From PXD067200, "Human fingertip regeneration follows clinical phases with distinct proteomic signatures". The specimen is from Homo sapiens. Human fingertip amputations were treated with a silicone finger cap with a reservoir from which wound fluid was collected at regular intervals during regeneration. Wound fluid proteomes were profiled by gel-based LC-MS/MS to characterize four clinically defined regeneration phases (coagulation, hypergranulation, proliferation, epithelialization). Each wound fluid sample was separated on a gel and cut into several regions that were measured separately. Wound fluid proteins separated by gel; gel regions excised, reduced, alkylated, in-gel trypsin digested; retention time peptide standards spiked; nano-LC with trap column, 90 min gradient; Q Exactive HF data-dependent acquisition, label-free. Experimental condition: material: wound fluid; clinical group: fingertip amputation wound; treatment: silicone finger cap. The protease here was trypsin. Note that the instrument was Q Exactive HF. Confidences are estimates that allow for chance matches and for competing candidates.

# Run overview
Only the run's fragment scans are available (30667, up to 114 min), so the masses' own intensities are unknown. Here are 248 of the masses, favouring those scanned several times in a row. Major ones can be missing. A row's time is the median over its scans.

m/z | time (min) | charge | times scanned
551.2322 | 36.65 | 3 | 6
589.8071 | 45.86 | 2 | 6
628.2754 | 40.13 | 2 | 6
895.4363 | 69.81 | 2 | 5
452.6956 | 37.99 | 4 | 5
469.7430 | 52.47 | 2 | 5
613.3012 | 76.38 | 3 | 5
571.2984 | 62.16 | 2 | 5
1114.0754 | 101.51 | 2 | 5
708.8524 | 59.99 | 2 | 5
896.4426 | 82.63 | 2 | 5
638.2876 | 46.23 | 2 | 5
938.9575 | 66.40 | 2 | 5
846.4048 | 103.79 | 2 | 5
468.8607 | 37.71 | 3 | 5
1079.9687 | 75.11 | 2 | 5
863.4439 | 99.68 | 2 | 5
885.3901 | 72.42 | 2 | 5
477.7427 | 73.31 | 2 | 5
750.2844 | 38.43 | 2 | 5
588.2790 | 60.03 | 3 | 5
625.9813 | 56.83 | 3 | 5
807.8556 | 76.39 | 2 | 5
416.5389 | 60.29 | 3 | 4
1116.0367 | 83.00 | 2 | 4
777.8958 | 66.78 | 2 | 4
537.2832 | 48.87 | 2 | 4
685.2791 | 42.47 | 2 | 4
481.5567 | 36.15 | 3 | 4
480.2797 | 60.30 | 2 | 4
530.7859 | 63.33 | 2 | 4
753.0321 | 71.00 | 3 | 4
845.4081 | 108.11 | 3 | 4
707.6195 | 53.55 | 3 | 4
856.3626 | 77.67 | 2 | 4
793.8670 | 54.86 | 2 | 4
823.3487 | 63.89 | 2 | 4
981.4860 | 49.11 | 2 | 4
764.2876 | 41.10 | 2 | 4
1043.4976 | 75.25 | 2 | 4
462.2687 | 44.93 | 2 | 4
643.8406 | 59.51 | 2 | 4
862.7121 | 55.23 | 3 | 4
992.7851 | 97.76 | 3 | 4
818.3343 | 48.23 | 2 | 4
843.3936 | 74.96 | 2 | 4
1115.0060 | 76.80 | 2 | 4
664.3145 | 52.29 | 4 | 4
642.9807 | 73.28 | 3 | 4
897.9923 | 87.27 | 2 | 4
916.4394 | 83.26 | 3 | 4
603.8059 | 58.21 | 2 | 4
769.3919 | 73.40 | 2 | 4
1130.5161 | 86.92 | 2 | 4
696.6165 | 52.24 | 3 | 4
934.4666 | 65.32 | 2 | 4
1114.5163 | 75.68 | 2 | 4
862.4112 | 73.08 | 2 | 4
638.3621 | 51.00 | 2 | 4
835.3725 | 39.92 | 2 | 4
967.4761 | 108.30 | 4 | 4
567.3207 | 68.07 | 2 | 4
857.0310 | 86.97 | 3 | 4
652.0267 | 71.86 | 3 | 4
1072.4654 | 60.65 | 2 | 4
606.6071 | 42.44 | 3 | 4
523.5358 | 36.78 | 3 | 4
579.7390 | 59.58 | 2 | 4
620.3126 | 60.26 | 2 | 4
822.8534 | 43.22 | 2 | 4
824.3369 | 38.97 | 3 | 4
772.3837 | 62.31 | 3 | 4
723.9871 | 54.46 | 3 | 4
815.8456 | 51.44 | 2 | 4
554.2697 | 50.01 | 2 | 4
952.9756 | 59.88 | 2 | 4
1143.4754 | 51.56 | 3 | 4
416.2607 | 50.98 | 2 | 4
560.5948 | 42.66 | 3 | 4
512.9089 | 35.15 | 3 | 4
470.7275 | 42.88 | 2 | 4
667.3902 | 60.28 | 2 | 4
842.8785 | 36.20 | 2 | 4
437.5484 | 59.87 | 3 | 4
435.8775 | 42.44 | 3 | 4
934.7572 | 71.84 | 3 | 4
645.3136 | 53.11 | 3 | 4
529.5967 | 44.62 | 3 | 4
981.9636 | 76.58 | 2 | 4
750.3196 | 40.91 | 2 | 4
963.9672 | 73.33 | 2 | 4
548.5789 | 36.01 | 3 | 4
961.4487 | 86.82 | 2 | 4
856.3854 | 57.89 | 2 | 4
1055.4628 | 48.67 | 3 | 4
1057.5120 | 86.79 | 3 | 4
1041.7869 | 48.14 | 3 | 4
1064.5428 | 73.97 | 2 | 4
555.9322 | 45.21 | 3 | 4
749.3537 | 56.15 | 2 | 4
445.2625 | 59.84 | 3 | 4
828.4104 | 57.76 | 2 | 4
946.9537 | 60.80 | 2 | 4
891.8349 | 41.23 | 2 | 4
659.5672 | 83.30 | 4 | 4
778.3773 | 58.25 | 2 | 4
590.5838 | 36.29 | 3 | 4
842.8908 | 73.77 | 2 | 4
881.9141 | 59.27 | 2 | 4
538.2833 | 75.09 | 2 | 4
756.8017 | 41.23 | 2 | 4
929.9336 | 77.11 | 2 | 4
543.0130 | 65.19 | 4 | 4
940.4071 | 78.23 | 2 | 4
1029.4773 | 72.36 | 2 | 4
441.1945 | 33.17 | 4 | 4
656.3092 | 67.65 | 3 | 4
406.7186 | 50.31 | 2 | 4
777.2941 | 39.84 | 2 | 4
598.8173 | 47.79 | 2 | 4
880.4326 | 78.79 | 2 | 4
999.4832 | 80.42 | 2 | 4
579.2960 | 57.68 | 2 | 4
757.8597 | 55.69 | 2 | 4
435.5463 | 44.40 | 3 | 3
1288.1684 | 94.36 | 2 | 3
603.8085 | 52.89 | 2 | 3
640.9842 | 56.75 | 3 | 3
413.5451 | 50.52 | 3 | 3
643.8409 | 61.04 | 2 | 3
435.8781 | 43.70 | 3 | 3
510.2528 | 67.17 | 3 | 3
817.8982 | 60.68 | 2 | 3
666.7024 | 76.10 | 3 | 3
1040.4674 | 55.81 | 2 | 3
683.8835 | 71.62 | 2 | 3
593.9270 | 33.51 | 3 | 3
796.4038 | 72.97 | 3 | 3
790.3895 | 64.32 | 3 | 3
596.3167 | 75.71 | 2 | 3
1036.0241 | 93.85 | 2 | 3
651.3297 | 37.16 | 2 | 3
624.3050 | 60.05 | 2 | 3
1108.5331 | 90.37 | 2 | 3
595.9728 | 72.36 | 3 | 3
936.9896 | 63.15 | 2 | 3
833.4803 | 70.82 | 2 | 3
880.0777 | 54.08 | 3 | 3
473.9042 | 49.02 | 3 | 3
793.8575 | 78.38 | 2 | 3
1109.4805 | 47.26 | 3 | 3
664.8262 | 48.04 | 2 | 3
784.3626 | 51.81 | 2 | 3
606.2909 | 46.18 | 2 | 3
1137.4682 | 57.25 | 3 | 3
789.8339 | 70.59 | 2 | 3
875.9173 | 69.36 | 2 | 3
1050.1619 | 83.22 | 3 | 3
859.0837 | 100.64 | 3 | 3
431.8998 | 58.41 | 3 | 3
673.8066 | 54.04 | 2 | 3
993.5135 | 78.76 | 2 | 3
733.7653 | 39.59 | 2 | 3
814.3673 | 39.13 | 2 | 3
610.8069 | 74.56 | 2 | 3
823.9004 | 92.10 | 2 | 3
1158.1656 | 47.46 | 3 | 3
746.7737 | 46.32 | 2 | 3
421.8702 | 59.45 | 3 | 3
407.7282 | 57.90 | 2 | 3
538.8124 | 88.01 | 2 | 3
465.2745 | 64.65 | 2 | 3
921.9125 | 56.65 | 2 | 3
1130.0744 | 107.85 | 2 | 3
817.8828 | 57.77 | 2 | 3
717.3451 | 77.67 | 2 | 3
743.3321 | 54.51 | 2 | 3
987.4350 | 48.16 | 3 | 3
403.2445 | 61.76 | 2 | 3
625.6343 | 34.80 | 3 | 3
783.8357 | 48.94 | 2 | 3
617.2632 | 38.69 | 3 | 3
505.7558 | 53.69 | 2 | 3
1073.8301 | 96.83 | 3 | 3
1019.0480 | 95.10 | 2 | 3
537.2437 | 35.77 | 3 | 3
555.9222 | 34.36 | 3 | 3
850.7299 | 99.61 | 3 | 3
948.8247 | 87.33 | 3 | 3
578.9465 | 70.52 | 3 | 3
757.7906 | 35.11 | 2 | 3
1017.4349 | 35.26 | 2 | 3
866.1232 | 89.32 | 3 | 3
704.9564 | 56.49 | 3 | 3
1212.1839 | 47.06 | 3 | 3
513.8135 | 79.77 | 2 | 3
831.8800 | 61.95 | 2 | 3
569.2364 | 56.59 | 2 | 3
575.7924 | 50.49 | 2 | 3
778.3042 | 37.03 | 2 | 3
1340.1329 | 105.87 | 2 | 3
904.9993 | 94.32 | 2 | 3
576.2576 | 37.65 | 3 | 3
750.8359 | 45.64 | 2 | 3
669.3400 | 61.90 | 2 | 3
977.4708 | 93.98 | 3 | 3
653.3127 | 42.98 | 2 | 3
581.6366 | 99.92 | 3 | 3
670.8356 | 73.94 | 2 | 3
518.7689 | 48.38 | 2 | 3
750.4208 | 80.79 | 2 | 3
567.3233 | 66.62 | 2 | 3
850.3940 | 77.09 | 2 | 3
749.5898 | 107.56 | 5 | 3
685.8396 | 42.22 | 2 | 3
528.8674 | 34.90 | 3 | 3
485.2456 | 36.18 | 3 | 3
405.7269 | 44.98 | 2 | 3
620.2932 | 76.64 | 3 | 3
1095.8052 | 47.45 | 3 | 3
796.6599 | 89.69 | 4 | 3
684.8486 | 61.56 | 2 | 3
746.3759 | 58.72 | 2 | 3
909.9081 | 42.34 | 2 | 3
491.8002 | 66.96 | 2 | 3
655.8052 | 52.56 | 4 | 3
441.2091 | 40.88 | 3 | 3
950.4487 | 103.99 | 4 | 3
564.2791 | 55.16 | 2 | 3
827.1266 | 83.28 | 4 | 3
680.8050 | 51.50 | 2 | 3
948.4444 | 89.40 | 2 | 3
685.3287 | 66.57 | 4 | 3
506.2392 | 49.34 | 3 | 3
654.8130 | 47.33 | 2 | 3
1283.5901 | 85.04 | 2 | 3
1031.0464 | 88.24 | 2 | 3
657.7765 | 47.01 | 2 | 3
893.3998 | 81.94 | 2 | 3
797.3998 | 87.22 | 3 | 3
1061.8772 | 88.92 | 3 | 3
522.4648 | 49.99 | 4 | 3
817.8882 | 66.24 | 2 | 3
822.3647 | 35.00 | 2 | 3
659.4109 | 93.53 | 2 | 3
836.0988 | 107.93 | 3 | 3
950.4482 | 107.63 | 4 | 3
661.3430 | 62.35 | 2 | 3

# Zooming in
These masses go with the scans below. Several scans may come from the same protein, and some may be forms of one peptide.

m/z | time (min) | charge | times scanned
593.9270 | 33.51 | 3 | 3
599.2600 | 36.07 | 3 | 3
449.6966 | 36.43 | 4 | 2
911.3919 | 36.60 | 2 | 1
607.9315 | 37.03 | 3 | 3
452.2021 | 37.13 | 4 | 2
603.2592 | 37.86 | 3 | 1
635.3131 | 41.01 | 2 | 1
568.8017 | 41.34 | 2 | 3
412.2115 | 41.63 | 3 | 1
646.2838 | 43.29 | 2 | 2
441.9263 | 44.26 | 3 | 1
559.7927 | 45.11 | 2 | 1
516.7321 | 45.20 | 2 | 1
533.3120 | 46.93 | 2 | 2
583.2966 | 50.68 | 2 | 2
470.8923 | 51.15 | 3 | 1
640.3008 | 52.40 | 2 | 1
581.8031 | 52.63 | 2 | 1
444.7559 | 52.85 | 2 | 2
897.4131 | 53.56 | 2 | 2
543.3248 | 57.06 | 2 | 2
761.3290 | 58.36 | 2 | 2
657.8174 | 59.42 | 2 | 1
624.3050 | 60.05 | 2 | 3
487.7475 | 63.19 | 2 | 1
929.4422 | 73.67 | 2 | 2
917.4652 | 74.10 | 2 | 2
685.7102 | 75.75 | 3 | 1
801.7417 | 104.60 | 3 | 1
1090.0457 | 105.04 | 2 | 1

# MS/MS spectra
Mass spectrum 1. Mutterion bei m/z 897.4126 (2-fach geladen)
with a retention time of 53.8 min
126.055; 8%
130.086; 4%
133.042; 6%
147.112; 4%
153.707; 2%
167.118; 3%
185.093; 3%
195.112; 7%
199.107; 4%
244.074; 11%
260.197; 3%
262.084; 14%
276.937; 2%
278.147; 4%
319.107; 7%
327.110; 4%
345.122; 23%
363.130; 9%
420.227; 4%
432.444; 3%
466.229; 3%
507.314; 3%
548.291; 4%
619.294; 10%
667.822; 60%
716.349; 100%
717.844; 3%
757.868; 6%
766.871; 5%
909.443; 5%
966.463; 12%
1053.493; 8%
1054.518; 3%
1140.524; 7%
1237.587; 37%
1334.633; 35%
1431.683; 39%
Ranking:
* C(+57.02)TTPPPSSGPTYQC(+57.02)LK - secure
Source protein: Plasminogen (PLG, P00747)
Ions assigned: y13^2 = 716.349, y12^2 = 667.822, y13 = 1431.683, y11 = 1237.587, y12 = 1334.633, b3-H2O = 345.122, b2 = 262.084, y8 = 966.463, b2-H2O = 244.074, y11^2 = 619.294, b3 = 363.130, y9 = 1053.493, y10 = 1140.524, int. PP = 195.112, y14-H2O^2 = 757.868, a1 = 133.042, y7 = 909.443, y14^2 = 766.871, y1 = 147.112, y3 = 420.227, int. TP = 199.107, y1-NH3 = 130.086, y4 = 548.291, int. PP-CO = 167.118, int. PPPSS = 466.229, y2 = 260.197, int. PS = 185.093

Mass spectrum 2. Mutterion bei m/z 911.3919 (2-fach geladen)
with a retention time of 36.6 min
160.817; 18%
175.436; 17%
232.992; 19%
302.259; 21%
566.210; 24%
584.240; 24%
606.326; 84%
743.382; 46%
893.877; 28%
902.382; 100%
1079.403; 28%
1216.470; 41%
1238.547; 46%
Ranking:
* (+42.01)-TDTSHHDQDHPTFNK - uncertain
Source protein: Alpha-1-antitrypsin (SERPINA1, P01009), if the peptide is right
Ions assigned: prec-H2O^2 = 902.382, y5 = 606.326, y6 = 743.382, y10 = 1238.547, b10 = 1216.470, b9 = 1079.403, b5 = 584.240, b5-H2O = 566.210

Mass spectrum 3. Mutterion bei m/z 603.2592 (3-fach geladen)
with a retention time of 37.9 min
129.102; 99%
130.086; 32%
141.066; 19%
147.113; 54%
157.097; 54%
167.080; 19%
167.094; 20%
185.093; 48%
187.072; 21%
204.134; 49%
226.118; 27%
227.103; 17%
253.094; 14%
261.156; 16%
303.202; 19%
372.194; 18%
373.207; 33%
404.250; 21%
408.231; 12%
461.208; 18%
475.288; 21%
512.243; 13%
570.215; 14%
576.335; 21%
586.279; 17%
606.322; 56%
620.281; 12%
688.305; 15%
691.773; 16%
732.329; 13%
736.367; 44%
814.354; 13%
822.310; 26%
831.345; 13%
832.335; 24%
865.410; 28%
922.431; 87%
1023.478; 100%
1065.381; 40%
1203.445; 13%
Ranking:
* (+27.99)-TDTSHHDQDHPTFNK - favoured
* TDTS(+27.99)HHDQDHPTFNK - outside chance
Localization is not certain.
Source protein: Alpha-1-antitrypsin (SERPINA1, P01009), if the peptide is right
Ions assigned (best match): y1-H2O = 129.102, y5 = 606.322, y1 = 147.113, b9 = 1065.381, y1-NH3 = 130.086, b7 = 822.310, y6^2 = 372.194, y2 = 261.156, b12-H2O^2 = 691.773, y11^2 = 688.305, b5 = 570.215, b14^2 = 831.345, y3 = 408.231

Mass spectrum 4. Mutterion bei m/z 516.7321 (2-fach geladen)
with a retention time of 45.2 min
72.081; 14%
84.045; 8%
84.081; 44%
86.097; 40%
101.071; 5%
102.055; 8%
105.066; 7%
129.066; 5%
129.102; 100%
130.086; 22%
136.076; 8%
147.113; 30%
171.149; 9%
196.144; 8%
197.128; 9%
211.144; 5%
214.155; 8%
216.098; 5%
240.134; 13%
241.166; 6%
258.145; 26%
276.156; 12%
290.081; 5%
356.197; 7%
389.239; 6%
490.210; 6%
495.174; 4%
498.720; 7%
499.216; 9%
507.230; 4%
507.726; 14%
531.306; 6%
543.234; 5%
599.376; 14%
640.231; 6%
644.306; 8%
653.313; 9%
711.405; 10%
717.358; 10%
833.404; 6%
Ranking:
* QINDYVEK with an aluminium ion in place of three protons (+23.958 Da) (unlocalised) - probable
Source protein: Alpha-1-antitrypsin (SERPINA1, P01009)
Ions assigned: y1-H2O = 129.102, K-NH3 immonium = 84.081, L/I immonium = 86.097, y1 = 147.113, y2-H2O = 258.145, y1-NH3 = 130.086, prec-H2O^2 = 507.726, V immonium = 72.081, y2 = 276.156, a2 = 214.155, E immonium = 102.055, Y immonium = 136.076, E-H2O immonium = 84.045, b3 = 356.197, b5-H2O = 640.231, a1 = 101.071, b4 = 495.174

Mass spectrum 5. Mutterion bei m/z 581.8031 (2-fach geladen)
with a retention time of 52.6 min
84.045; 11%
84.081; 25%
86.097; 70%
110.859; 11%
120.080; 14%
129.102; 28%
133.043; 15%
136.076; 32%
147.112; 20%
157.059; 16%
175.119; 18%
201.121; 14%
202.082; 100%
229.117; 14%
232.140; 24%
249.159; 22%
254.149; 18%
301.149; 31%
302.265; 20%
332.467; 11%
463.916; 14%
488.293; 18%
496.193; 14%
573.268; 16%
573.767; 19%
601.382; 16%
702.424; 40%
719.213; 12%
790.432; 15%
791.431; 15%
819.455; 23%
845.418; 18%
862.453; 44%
Ranking:
* SNVC(+57.02)TLVR(+0.98)GR - probable
Source protein: Neutrophil elastase (ELANE, P08246)
Ions assigned: b2 = 202.082, L/I immonium = 86.097, y7 = 862.453, y6 = 702.424, b3 = 301.149, y2 = 232.140, y4 = 488.293, y7-NH3 = 845.418, y1 = 175.119, y5 = 601.382, C(cam) immonium = 133.043

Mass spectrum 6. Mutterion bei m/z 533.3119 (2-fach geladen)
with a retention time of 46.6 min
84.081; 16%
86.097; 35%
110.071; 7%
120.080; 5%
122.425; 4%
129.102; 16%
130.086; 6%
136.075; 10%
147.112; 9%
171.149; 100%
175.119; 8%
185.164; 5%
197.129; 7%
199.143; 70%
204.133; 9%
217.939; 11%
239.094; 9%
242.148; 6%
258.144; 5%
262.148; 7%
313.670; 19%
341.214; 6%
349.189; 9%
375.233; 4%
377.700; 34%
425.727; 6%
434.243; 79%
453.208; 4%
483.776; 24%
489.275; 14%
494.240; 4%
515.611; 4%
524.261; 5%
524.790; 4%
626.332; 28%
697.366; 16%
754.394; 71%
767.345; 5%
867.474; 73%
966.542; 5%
Ranking:
* VVLGAHNLSR - secure
Source protein: Neutrophil elastase (ELANE, P08246)
Ions assigned: a2 = 171.149, y8^2 = 434.243, y8 = 867.474, y7 = 754.394, b2 = 199.143, L/I immonium = 86.097, y7^2 = 377.700, y5 = 626.332, y9^2 = 483.776, y5^2 = 313.670, y6 = 697.366, y4 = 489.275, y6^2 = 349.189, y1 = 175.119, y2 = 262.148, H immonium = 110.071, int. LGA = 242.148, int. VLGA = 341.214, y8-NH3^2 = 425.727, y9 = 966.542, y3 = 375.233, prec-NH3^2 = 524.790

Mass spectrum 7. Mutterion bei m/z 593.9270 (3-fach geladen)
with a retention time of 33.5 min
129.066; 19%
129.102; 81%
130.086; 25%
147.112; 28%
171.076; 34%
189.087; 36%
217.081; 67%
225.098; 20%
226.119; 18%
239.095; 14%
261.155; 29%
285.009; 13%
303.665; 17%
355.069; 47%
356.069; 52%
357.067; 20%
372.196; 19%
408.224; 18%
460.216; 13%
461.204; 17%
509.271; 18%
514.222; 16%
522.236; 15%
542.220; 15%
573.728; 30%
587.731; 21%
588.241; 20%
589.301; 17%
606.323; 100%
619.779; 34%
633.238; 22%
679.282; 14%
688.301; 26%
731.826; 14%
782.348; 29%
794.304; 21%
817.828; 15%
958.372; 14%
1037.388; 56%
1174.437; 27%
Ranking:
* TDTSHHDQDHPTFNK - secure
Source protein: Alpha-1-antitrypsin (SERPINA1, P01009)
Ions assigned: y5 = 606.323, y1-H2O = 129.102, b2 = 217.081, b9 = 1037.388, a2 = 189.087, y10^2 = 619.779, y13^2 = 782.348, y2 = 261.155, y1 = 147.112, y1-NH3 = 130.086, b10^2 = 587.731, b7 = 794.304, int. SH = 225.098, y6^2 = 372.196, y4 = 509.271, y3 = 408.224, y5^2 = 303.665, y5-NH3 = 589.301, a5 = 514.222, b5 = 542.220, y12^2 = 731.826, b6 = 679.282, int. PTFN = 460.216

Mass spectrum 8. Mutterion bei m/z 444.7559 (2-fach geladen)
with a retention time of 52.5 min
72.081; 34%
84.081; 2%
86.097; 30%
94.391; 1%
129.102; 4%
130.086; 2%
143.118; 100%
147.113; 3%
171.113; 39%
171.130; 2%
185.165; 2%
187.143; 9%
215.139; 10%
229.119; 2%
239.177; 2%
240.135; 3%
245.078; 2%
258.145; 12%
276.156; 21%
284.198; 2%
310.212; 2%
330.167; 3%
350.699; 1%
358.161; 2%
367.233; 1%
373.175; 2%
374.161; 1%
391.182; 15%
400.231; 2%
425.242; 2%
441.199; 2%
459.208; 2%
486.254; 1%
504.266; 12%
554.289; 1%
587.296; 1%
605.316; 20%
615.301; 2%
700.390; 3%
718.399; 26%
Ranking:
* AVLTIDEK - secure
Source protein: Alpha-1-antitrypsin (SERPINA1, P01009) (or a close relative)
Ions assigned: a2 = 143.118, b2 = 171.113, V immonium = 72.081, L/I immonium = 86.097, y6 = 718.399, y2 = 276.156, y5 = 605.316, y3 = 391.182, y4 = 504.266, y2-H2O = 258.145, int. LT = 215.139, int. LT-CO = 187.143, y1-H2O = 129.102, y1 = 147.113, y6-H2O = 700.390, int. TID = 330.167, int. DE = 245.078, b3 = 284.198, K-NH3 immonium = 84.081, int. IDE = 358.161, y1-NH3 = 130.086, int. TIDE = 459.208, y3-H2O = 373.175, int. ID = 229.119, y7-H2O^2 = 400.231, y6-H2O^2 = 350.699, b4-H2O = 367.233, y4-H2O = 486.254

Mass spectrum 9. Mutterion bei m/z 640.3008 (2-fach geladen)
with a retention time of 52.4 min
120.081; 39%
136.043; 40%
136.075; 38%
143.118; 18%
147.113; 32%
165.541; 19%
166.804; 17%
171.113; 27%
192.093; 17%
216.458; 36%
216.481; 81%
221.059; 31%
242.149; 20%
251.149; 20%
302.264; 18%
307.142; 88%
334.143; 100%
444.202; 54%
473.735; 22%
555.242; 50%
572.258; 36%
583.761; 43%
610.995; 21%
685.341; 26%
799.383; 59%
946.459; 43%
Ranking:
* LGM(+31.99)FNIQHC(+57.02)K - probable
Source protein: Alpha-1-antitrypsin (SERPINA1, P01009)
Ions assigned: b3 = 334.143, y2 = 307.142, y6 = 799.383, y3 = 444.202, y8^2 = 555.242, y9^2 = 583.761, y7 = 946.459, F immonium = 120.081, y4 = 572.258, y1 = 147.113, int. GM(+31.99) = 221.059, b2 = 171.113, y5 = 685.341, y7^2 = 473.735, int. IQ = 242.149, a2 = 143.118

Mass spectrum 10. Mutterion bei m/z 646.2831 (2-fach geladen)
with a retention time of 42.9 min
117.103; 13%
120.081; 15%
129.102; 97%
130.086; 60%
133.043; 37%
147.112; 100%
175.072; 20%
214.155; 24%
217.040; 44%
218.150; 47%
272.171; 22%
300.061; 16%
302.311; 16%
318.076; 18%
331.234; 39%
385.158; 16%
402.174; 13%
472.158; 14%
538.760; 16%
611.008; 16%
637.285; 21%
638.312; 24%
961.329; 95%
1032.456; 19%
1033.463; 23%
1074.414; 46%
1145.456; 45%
Ranking: no peptide assigned

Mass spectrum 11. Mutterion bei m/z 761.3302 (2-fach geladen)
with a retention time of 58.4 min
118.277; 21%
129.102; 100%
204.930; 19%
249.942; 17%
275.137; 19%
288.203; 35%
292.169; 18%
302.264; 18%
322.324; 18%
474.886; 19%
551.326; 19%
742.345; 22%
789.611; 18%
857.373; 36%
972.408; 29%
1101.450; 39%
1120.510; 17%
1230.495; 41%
Ranking:
* YKEEN(+0.98)DDFASFR - probable
Source protein: Histidine-rich glycoprotein (HRG, P04196)
Ions assigned: y10 = 1230.495, y9 = 1101.450, y7 = 857.373, y8 = 972.408, y6 = 742.345, b2-NH3 = 275.137, b2 = 292.169

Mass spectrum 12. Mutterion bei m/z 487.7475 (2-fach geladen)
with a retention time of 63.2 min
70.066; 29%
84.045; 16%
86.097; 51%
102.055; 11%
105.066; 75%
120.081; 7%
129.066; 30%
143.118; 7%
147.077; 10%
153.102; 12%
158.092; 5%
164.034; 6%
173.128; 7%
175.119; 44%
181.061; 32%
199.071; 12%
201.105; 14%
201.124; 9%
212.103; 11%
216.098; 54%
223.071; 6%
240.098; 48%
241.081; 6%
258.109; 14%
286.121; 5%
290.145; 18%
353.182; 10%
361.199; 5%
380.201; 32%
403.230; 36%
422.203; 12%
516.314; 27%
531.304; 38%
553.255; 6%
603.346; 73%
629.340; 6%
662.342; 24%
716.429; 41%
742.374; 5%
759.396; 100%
Ranking:
* SQPMGLWR - secure
Source protein: Zinc-alpha-2-glycoprotein (AZGP1, P25311)
Ions assigned: y6 = 759.396, b2 = 216.098, L/I immonium = 86.097, y1 = 175.119, y4 = 531.304, y6^2 = 380.201, P immonium = 70.066, y5 = 662.342, Q-NH3 immonium = 84.045, b2-NH3 = 199.071, y1-NH3 = 158.092, y2 = 361.199, int. PMG = 286.121, y6-NH3 = 742.374
Likely also present: EQLSLLDR/2 at m/z 487.27, with b2 = 258.109, y2 = 290.145, y3 = 403.230, y4 = 516.314, y5 = 603.346, y6 = 716.429

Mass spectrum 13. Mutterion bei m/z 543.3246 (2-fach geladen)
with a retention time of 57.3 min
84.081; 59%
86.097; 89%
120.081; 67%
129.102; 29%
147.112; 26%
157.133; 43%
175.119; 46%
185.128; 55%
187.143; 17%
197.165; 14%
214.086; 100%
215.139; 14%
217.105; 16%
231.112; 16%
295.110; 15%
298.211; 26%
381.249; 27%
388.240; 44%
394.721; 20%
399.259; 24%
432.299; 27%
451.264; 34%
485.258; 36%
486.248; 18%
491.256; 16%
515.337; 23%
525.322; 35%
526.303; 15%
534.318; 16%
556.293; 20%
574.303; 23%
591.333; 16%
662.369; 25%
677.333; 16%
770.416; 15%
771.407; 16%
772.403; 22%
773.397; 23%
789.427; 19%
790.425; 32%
Ranking:
* ALLTLADGRR - secure
Source protein: Annexin A3 (ANXA3, P12429)
Ions assigned: L/I immonium = 86.097, b2 = 185.128, y1 = 175.119, y3 = 388.240, a2 = 157.133, y4-H2O = 485.258, y8^2 = 451.264, b4-H2O = 381.249, b3 = 298.211, b4 = 399.259, y5 = 574.303, y7^2 = 394.721, y5-H2O = 556.293, int. LT-CO = 187.143, prec-H2O^2 = 534.318, y7-NH3 = 771.407, int. LT = 215.139

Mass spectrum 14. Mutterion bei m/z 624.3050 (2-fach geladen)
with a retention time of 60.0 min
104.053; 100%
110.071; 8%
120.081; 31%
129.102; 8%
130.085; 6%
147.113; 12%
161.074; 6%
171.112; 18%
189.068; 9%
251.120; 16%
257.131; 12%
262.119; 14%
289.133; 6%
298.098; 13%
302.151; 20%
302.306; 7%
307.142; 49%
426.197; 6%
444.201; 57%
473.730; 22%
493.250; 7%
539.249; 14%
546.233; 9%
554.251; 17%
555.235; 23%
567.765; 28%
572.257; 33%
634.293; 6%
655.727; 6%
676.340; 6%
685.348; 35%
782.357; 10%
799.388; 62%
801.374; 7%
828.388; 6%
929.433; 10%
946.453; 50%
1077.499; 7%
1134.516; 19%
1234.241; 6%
Compared with scan 9, this peptide measures about 31.99 Da lighter. The peaks in common include scan 9's y1, y2, y3, y4, y5, y6, y7 and y7^2. Shifted by that mass, divided by the ion's charge: that scan's b3 to 302.151, y8^2 to 539.249, y9^2 to 567.765.
Ranking:
* LGMFNIQHC(+57.02)K - secure
Source protein: Alpha-1-antitrypsin (SERPINA1, P01009)
Ions assigned: M immonium = 104.053, y6 = 799.388, y3 = 444.201, y7 = 946.453, y2 = 307.142, y5 = 685.348, y4 = 572.257, F immonium = 120.081, y9^2 = 567.765, y4-NH3 = 555.235, y7^2 = 473.730, b3 = 302.151, y9 = 1134.516, b2 = 171.112, y4-H2O = 554.251, int. FN = 262.119, y8^2 = 539.249, int. HC(+57.02) = 298.098, y1 = 147.113, y7-NH3 = 929.433, y6-NH3 = 782.357, int. GM = 189.068, b5-NH3 = 546.233, H immonium = 110.071, y1-H2O = 129.102, y8 = 1077.499, int. NIQH = 493.250, y2-H2O = 289.133, y1-NH3 = 130.085, int. GM-CO = 161.074, b6 = 676.340

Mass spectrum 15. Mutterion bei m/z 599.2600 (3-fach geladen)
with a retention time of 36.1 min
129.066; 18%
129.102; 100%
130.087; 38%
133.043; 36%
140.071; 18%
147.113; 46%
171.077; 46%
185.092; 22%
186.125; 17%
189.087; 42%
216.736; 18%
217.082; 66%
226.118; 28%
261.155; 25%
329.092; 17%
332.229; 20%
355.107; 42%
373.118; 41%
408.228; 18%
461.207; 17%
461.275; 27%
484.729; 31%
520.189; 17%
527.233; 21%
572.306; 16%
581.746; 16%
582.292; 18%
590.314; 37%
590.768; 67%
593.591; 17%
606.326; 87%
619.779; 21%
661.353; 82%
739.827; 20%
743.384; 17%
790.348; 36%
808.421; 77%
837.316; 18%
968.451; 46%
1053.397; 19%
Relative to scan 7, the neutral mass is about 16.00 Da heavier. Shared peaks include that scan's b2, y1, y2, y3, y5 and y10^2. Shifted by that mass, divided by the ion's charge: that scan's b9 to 1053.397, y12^2 to 739.827, y13^2 to 790.348.
Ranking:
* TDTSH(+15.99)HDQDHPTFNK - favoured
* TDTSHH(+15.99)DQDHPTFNK - outside chance
Localization is not certain.
Source protein: Alpha-1-antitrypsin (SERPINA1, P01009), if the peptide is right
Ions assigned (best match): y1-H2O = 129.102, y5 = 606.326, b2 = 217.082, y8-H2O = 968.451, y1 = 147.113, a2 = 189.087, y1-NH3 = 130.087, y13^2 = 790.348, y8-H2O^2 = 484.729, y2 = 261.155, y10^2 = 619.779, y13^3 = 527.233, y12^2 = 739.827, b9 = 1053.397, y3 = 408.228, prec-NH3^3 = 593.591, y6 = 743.384

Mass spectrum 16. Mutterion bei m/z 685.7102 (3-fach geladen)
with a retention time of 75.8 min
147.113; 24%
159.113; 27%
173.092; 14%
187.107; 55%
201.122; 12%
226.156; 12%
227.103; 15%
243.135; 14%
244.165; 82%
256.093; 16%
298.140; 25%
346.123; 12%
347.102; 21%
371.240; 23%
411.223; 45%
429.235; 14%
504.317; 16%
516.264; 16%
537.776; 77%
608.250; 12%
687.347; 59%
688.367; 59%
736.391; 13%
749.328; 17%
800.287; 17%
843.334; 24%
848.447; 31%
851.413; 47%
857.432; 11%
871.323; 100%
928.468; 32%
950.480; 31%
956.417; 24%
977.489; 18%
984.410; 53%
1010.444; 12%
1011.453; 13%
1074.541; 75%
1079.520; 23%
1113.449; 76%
Ranking:
* PKQTQVSVLPEGGETPLFK - probable
Source protein: Gelsolin (GSN, P06396)
Ions assigned: y10^2 = 537.776, y10 = 1074.541, y8 = 848.447, y1 = 147.113, y9 = 977.489, y4 = 504.317, b2 = 226.156

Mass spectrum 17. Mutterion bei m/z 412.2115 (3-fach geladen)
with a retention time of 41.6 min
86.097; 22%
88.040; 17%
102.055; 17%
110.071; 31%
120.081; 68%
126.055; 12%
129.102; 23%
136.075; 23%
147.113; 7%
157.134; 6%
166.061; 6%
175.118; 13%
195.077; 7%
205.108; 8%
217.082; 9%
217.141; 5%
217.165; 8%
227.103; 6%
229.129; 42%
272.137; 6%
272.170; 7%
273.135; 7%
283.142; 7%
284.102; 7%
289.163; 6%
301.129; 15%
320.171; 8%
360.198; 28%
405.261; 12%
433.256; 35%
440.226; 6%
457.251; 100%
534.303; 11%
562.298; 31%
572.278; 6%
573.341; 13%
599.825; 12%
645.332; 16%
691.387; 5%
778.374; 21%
Ranking:
* RYIETDPANR - secure
Source protein: Gelsolin (GSN, P06396)
Ions assigned: y4 = 457.251, y4^2 = 229.129, b3 = 433.256, b4 = 562.298, y3 = 360.198, Y immonium = 136.075, L/I immonium = 86.097, b6 = 778.374, E immonium = 102.055, D immonium = 88.040, b5-H2O = 645.332, y1 = 175.118, a3 = 405.261, a4 = 534.303, int. TD = 217.082, b2 = 320.171, int. PAN = 283.142, y2-NH3 = 272.137, y2 = 289.163, y4-NH3 = 440.226, y5 = 572.278

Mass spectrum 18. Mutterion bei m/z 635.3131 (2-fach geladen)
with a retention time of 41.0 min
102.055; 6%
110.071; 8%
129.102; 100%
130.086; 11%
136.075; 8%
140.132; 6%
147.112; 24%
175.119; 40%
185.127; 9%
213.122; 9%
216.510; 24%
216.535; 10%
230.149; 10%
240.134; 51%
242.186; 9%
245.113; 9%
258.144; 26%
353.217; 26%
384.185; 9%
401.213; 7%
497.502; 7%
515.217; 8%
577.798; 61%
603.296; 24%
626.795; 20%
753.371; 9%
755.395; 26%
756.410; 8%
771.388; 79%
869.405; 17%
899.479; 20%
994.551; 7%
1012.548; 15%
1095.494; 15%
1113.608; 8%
Ranking: no reliable match

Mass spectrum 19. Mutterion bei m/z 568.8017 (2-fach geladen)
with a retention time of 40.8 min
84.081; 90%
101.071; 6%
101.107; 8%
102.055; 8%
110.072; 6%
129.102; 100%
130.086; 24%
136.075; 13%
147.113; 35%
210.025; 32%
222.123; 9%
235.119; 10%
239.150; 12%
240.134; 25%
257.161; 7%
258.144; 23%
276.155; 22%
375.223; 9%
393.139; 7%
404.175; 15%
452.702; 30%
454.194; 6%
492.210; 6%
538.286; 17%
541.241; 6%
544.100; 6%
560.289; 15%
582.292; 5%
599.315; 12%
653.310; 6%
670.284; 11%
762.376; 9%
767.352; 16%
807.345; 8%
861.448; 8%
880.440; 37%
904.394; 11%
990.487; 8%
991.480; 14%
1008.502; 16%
Relative to scan 4, this peptide measures about 104.14 Da heavier. Recurring here: that scan's y1 and y2. Moved by the same mass: scan 4's b4 to 599.315 (b5 here).
Ranking:
* KQINDYVEK - secure
Source protein: Alpha-1-antitrypsin (SERPINA1, P01009)
Ions assigned: y1-H2O = 129.102, K-NH3 immonium = 84.081, y7 = 880.440, y1 = 147.113, b2-NH3 = 240.134, y1-NH3 = 130.086, y2-H2O = 258.144, y2 = 276.155, y4 = 538.286, y8 = 1008.502, y6 = 767.352, prec-NH3^2 = 560.289, y8-NH3 = 991.480, Y immonium = 136.075, b2-H2O = 239.150, b5 = 599.315, b6 = 762.376, y3 = 375.223, b8 = 990.487, a1 = 101.107, b7 = 861.448, E immonium = 102.055, b2 = 257.161, int. NDY = 393.139, int. NDYV = 492.210, y5 = 653.310, Q immonium = 101.071, b5-NH3 = 582.292

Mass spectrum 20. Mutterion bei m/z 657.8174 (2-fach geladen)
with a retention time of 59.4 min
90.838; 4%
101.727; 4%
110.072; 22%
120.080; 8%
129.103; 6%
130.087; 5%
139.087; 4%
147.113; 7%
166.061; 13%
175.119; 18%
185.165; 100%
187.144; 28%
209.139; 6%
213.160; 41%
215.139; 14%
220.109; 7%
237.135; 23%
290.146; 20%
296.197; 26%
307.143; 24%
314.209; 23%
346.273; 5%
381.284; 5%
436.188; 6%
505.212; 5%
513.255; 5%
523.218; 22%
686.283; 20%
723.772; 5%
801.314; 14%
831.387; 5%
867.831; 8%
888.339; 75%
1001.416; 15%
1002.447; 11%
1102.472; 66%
Ranking:
* VITISDYSEC(+57.02)K - secure
Source protein: Myeloid cell nuclear differentiation antigen (MNDA, P41218)
Ions assigned: a2 = 185.165, y7 = 888.339, y9 = 1102.472, b2 = 213.160, int. IT-CO = 187.144, b3-H2O = 296.197, y2 = 307.143, b3 = 314.209, y4 = 523.218, y5 = 686.283, y8 = 1001.416, int. IT = 215.139, y6 = 801.314, y1 = 147.113, y1-H2O = 129.103, y3 = 436.188, y1-NH3 = 130.087, y4-H2O = 505.212

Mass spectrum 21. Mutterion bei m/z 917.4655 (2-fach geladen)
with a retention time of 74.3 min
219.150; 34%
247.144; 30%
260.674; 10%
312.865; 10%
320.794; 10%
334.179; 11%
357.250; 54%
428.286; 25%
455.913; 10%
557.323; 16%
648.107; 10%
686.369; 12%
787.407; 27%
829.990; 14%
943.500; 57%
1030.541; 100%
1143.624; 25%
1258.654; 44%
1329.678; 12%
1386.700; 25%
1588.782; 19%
Ranking:
* VFSNGADLSGVTEEAPLK - secure
Source protein: Alpha-1-antitrypsin (SERPINA1, P01009)
Ions assigned: y10 = 1030.541, y9 = 943.500, y3 = 357.250, y12 = 1258.654, a2 = 219.150, b2 = 247.144, y7 = 787.407, y14 = 1386.700, y11 = 1143.624, y4 = 428.286, y5 = 557.323, y13 = 1329.678, y6 = 686.369, b3 = 334.179

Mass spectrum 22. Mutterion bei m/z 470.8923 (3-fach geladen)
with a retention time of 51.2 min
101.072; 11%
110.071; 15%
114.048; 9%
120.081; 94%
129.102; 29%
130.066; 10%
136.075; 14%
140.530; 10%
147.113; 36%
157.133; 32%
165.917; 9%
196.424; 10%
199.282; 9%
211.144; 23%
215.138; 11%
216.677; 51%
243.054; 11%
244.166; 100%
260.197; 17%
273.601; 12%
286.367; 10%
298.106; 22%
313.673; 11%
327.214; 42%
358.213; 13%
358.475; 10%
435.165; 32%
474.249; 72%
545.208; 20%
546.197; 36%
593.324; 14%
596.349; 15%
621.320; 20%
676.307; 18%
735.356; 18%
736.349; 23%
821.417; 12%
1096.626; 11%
Ranking:
* RLGM(+15.99)FNIQHC(+47.98)K - probable
Source protein: Alpha-1-antitrypsin (SERPINA1, P01009)
Ions assigned: F immonium = 120.081, b4 = 474.249, b3 = 327.214, y4-NH3 = 546.197, y1 = 147.113, y3 = 435.165, y1-H2O = 129.102, y2 = 298.106, b5 = 621.320, b6 = 735.356, y5 = 676.307, H immonium = 110.071, a5 = 593.324, y4-NH3^2 = 273.601, Q immonium = 101.072

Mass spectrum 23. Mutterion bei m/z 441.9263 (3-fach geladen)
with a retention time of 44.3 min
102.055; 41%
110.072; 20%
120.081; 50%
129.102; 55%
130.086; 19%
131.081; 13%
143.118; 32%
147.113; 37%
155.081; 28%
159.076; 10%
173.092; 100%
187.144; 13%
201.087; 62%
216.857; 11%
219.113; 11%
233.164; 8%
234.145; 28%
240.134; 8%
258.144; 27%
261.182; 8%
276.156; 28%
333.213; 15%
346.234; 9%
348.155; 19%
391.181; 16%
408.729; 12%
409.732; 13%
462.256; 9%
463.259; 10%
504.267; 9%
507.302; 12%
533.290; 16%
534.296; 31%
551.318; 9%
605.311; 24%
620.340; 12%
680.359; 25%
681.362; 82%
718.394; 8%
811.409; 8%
Relative to scan 8, the neutral mass is about 435.26 Da heavier. Recurring here: that scan's y1, y2, y3, y4, y5 and y6.
Ranking:
* AVHKAVLTIDEK - secure
Source protein: Alpha-1-antitrypsin (SERPINA1, P01009)
Ions assigned: y1-H2O = 129.102, E immonium = 102.055, y1 = 147.113, a2 = 143.118, y2 = 276.156, y2-H2O = 258.144, y5 = 605.311, H immonium = 110.072, y1-NH3 = 130.086, y3 = 391.181, b5 = 507.302, y4 = 504.267, y6 = 718.394

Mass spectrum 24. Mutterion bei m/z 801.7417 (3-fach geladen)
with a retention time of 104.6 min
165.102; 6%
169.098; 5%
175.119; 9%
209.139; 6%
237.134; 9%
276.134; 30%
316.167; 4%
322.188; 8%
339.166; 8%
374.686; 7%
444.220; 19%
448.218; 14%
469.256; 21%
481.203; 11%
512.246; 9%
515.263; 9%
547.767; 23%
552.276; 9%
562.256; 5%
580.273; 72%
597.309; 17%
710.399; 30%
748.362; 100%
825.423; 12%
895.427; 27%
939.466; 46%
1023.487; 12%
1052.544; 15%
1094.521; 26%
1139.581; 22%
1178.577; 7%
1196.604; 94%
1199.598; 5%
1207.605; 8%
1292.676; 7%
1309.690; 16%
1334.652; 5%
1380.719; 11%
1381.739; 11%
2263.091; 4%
Ranking:
* HVEDVPAFQALGSLNDLQFFR - secure
Source protein: Zinc-alpha-2-glycoprotein (AZGP1, P25311)
Ions assigned: b7 = 748.362, y10 = 1196.604, b5 = 580.273, y7 = 939.466, int. FQ = 276.134, y5 = 710.399, b8 = 895.427, b10 = 1094.521, b10^2 = 547.767, y9 = 1139.581, y3 = 469.256, int. PAFQ = 444.220, y4 = 597.309, y11 = 1309.690, y8 = 1052.544, b8^2 = 448.218, b9 = 1023.487, y6 = 825.423, b4 = 481.203, y12 = 1380.719, y1 = 175.119, b9^2 = 512.246, int. PAFQA = 515.263, b2 = 237.134, a5 = 552.276, y2 = 322.188, b6^2 = 339.166, b11 = 1207.605, y10-H2O = 1178.577, y11-NH3 = 1292.676, b7^2 = 374.686, a2 = 209.139, int. PA = 169.098, b5-H2O = 562.256, b13-NH3 = 1334.652, int. PAF = 316.167

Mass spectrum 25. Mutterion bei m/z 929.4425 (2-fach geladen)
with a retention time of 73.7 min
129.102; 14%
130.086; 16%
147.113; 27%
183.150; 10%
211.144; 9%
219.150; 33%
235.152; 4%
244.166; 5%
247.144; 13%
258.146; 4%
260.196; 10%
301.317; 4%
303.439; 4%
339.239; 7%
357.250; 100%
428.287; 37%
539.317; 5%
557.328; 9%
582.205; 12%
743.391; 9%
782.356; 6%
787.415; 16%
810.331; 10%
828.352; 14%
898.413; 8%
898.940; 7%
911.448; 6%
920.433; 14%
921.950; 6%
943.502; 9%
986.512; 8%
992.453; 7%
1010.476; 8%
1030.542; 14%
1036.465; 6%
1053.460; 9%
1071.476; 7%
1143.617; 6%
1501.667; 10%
Against scan 21, this peptide measures about 23.95 Da heavier. Recurring here: that scan's b2, y3, y4, y5, y7, y9, y10 and y11.
Ranking:
* VFSNGADLSGVTEEAPLK + an aluminium ion in place of three protons (+23.958 Da) (site open) - probable
Source protein: Alpha-1-antitrypsin (SERPINA1, P01009)
Ions assigned: y3 = 357.250, y4 = 428.287, a2 = 219.150, y1 = 147.113, y7 = 787.415, y1-NH3 = 130.086, y1-H2O = 129.102, y10 = 1030.542, prec-H2O^2 = 920.433, b8 = 828.352, b2 = 247.144, b8-H2O = 810.331, y2 = 260.196, int. PL-CO = 183.150, b15 = 1501.667, y5 = 557.328, b11-H2O = 1053.460, int. PL = 211.144, y9 = 943.502, y3-H2O = 339.239, b11 = 1071.476, y11 = 1143.617, y5-H2O = 539.317, int. LSG = 258.146

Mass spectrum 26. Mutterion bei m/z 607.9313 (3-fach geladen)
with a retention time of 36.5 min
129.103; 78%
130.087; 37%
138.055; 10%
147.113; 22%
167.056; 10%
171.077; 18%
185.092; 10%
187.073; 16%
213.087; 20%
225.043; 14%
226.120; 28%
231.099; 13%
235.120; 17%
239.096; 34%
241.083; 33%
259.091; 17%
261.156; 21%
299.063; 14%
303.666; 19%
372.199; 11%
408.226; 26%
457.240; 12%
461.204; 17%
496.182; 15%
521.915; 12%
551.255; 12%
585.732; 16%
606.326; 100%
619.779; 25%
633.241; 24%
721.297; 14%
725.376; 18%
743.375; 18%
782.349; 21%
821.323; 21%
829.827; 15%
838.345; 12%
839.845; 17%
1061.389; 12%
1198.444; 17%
Against scan 7, this peptide measures about 42.01 Da heavier. The peaks in common include that scan's y1, y2, y3, y5, y5^2, y6^2, y10^2 and y13^2. Moved by the same mass: that scan's b2 to 259.091, b6 to 721.297.
Ranking:
* (+42.01)-TDTSHHDQDHPTFNK - probable
Source protein: Alpha-1-antitrypsin (SERPINA1, P01009)
Ions assigned: y5 = 606.326, y1-H2O = 129.103, y1-NH3 = 130.087, b2-H2O = 241.083, y3 = 408.226, y10^2 = 619.779, y1 = 147.113, y13^2 = 782.349, y2 = 261.156, y5^2 = 303.666, y6 = 743.375, y6-H2O = 725.376, b2 = 259.091, int. HP = 235.120, b10-H2O = 1198.444, b14-NH3^2 = 829.827, int. HDQD = 496.182, b6 = 721.297, a2 = 231.099, y9^2 = 551.255, b9-H2O = 1061.389, b14^2 = 838.345, y6^2 = 372.199

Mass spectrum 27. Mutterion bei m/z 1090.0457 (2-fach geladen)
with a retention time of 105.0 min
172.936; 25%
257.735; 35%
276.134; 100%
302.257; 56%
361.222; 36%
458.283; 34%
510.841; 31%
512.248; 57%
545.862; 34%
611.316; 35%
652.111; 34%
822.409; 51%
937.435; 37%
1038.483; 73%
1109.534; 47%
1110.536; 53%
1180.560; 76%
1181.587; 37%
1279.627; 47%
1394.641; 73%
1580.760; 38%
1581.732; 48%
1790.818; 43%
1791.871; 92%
Ranking:
* AGFLPLWDVAATDFGQTNQK - probable
Source protein: Collagen alpha-3(V) chain (COL5A3, P25940)
Ions assigned: b3 = 276.134, y11 = 1180.560, y9 = 1038.483, int. PLWD = 512.248, y7 = 822.409, y12 = 1279.627, y8 = 937.435, int. PLWDV = 611.316

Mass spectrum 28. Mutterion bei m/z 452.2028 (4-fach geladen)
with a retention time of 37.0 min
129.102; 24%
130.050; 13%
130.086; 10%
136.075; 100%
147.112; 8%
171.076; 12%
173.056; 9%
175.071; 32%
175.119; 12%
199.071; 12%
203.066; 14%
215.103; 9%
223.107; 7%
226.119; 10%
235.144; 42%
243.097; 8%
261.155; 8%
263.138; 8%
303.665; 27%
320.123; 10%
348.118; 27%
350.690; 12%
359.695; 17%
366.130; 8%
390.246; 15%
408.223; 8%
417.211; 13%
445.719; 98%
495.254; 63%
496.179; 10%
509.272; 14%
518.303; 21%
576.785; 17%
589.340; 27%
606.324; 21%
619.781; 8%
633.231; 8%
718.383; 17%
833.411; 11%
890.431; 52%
Ranking:
* (+26.02)-TDTSHHDQDHPTFNK - outside chance
Source protein: Alpha-1-antitrypsin (SERPINA1, P01009), if the peptide is right
Ions assigned: y5^2 = 303.665, y1-H2O = 129.102, y5 = 606.324, y4 = 509.272, y1-NH3 = 130.086, a2 = 215.103, y3 = 408.223, y10^2 = 619.781, b2 = 243.097, y2 = 261.155, y1 = 147.112

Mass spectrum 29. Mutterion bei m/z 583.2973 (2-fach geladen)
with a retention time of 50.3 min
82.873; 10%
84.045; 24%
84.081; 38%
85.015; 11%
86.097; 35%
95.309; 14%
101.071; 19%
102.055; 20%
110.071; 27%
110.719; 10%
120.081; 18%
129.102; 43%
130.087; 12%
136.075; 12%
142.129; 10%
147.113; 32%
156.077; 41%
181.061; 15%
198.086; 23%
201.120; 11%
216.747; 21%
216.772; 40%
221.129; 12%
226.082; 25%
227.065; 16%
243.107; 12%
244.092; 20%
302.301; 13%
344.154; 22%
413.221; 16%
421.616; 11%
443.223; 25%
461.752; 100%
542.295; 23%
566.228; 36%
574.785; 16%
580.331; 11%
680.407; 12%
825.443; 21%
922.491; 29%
Ranking:
* QDPPSVVVTSH - secure
Source protein: Zinc-alpha-2-glycoprotein (AZGP1, P25311)
Ions assigned: y9^2 = 461.752, y1 = 156.077, y9 = 922.491, H immonium = 110.071, y4 = 443.223, b2-H2O = 226.082, Q-NH3 immonium = 84.045, y5 = 542.295, y3 = 344.154, y8 = 825.443, b2 = 244.092, a1 = 101.071, prec-NH3^2 = 574.785, y8^2 = 413.221, b2-NH3 = 227.065, y2 = 243.107

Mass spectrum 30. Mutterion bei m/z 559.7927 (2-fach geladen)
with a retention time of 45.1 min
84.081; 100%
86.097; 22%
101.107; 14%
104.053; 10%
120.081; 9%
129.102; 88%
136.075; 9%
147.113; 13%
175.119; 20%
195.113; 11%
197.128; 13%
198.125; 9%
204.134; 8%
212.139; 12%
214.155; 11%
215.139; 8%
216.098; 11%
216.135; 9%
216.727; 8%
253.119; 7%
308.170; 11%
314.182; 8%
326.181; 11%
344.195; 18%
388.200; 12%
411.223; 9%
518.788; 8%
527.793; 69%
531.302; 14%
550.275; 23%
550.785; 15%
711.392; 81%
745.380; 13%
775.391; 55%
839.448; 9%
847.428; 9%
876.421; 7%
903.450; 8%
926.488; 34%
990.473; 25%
Ranking:
* KSQPM(+15.99)GLWR - secure
Source protein: Zinc-alpha-2-glycoprotein (AZGP1, P25311)
Ions assigned: K-NH3 immonium = 84.081, y6-CH4SO = 711.392, prec-CH4SO^2 = 527.793, y6 = 775.391, y8-CH4SO = 926.488, y8 = 990.473, L/I immonium = 86.097, y1 = 175.119, b3 = 344.195, prec-H2O^2 = 550.785, a1 = 101.107, y4 = 531.302, y6^2 = 388.200, b3-H2O = 326.181, M immonium = 104.053, y7-CH4SO = 839.448, b2-H2O = 198.125, b2 = 216.135, y7 = 903.450

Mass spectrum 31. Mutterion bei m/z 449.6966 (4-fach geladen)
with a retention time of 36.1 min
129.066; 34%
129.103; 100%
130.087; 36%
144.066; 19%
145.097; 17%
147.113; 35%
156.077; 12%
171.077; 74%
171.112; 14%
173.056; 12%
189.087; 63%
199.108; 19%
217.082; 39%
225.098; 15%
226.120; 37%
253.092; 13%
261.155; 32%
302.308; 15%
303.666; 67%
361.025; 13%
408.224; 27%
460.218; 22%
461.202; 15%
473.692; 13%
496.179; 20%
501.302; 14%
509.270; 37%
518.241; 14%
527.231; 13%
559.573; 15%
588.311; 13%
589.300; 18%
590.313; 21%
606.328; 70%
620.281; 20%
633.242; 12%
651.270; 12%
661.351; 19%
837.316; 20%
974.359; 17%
Ranking:
* TDTSHHDQDH(+15.99)PTFNK - outside chance
* TDTSH(+15.99)HDQDHPTFNK - outside chance
* TDTSHH(+15.99)DQDHPTFNK - outside chance
Localization is not certain.
Source protein: Alpha-1-antitrypsin (SERPINA1, P01009), if the peptide is right
Ions assigned (best match): y1-H2O = 129.103, y5 = 606.328, y5^2 = 303.666, a2 = 189.087, b2 = 217.082, y4 = 509.270, y1-NH3 = 130.087, y1 = 147.113, y2 = 261.155, y3 = 408.224, int. PTFN = 460.218, int. HDQD = 496.179, int. PT = 199.108, y5-NH3 = 589.300, int. SH = 225.098, int. PT-CO = 171.112, y13^3 = 527.231, y5-H2O = 588.311, int. HD = 253.092

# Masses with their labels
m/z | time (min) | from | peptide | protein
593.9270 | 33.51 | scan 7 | TDTSHHDQDHPTFNK | SERPINA1
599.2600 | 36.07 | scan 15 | TDTSH(+15.99)HDQDHPTFNK (uncertain) | SERPINA1, if the peptide is right
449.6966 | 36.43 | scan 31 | TDTSHHDQDH(+15.99)PTFNK (only a guess) | SERPINA1, if the peptide is right
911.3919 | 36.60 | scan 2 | (+42.01)-TDTSHHDQDHPTFNK (only a guess) | SERPINA1, if the peptide is right
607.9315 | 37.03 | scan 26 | (+42.01)-TDTSHHDQDHPTFNK | SERPINA1
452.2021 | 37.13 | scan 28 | (+26.02)-TDTSHHDQDHPTFNK (only a guess) | SERPINA1, if the peptide is right
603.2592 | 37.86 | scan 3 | (+27.99)-TDTSHHDQDHPTFNK (uncertain) | SERPINA1, if the peptide is right
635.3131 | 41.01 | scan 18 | unknown | -
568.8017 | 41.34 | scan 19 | KQINDYVEK | SERPINA1
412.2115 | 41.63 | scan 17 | RYIETDPANR | GSN
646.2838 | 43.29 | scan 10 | unknown | -
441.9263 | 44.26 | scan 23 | AVHKAVLTIDEK | SERPINA1
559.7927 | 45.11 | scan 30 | KSQPM(+15.99)GLWR | AZGP1
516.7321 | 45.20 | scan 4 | QINDYVEK and an aluminium ion in place of three protons (+23.958 Da), position not fixed by the fragments | SERPINA1
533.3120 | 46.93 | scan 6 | VVLGAHNLSR | ELANE
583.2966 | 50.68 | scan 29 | QDPPSVVVTSH | AZGP1
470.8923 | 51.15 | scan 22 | RLGM(+15.99)FNIQHC(+47.98)K | SERPINA1
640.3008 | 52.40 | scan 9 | LGM(+31.99)FNIQHC(+57.02)K | SERPINA1
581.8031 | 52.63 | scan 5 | SNVC(+57.02)TLVR(+0.98)GR | ELANE
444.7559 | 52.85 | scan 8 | AVLTIDEK | SERPINA1 (or a close relative)
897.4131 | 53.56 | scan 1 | C(+57.02)TTPPPSSGPTYQC(+57.02)LK | PLG
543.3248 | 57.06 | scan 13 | ALLTLADGRR | ANXA3
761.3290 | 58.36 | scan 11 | YKEEN(+0.98)DDFASFR | HRG
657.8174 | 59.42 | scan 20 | VITISDYSEC(+57.02)K | MNDA
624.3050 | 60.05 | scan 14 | LGMFNIQHC(+57.02)K | SERPINA1
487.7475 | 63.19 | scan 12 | SQPMGLWR | AZGP1
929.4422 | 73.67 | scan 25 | VFSNGADLSGVTEEAPLK plus an aluminium ion in place of three protons (+23.958 Da), site not determined | SERPINA1
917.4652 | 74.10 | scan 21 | VFSNGADLSGVTEEAPLK | SERPINA1
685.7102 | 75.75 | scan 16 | PKQTQVSVLPEGGETPLFK | GSN
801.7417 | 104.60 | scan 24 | HVEDVPAFQALGSLNDLQFFR | AZGP1
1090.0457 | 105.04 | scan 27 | AGFLPLWDVAATDFGQTNQK | COL5A3

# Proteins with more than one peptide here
- Scans 4, 7, 8, 9, 14, 19, 21, 22, 23, 25 and 26: 8 peptides of Alpha-1-antitrypsin (SERPINA1, P01009). These scans cover residues 35-49, 179-187, 247-257, 335-352 and 356-367 of its 418 residues. 1 of the peptides could also come from a close relative. Scans 2, 3, 15, 28 and 31 may belong here too.
- Scans 5 and 6: 2 peptides of Neutrophil elastase (ELANE, P08246). These scans cover residues 82-91 and 184-193 of its 267 residues.
- Scans 12, 24, 29 and 30: 4 peptides of Zinc-alpha-2-glycoprotein (AZGP1, P25311). These scans cover residues 40-60, 67-75 and 204-214 of its 298 residues.
- Scans 16 and 17: 2 peptides of Gelsolin (GSN, P06396). These scans cover residues 372-390 and 729-738 of its 782 residues.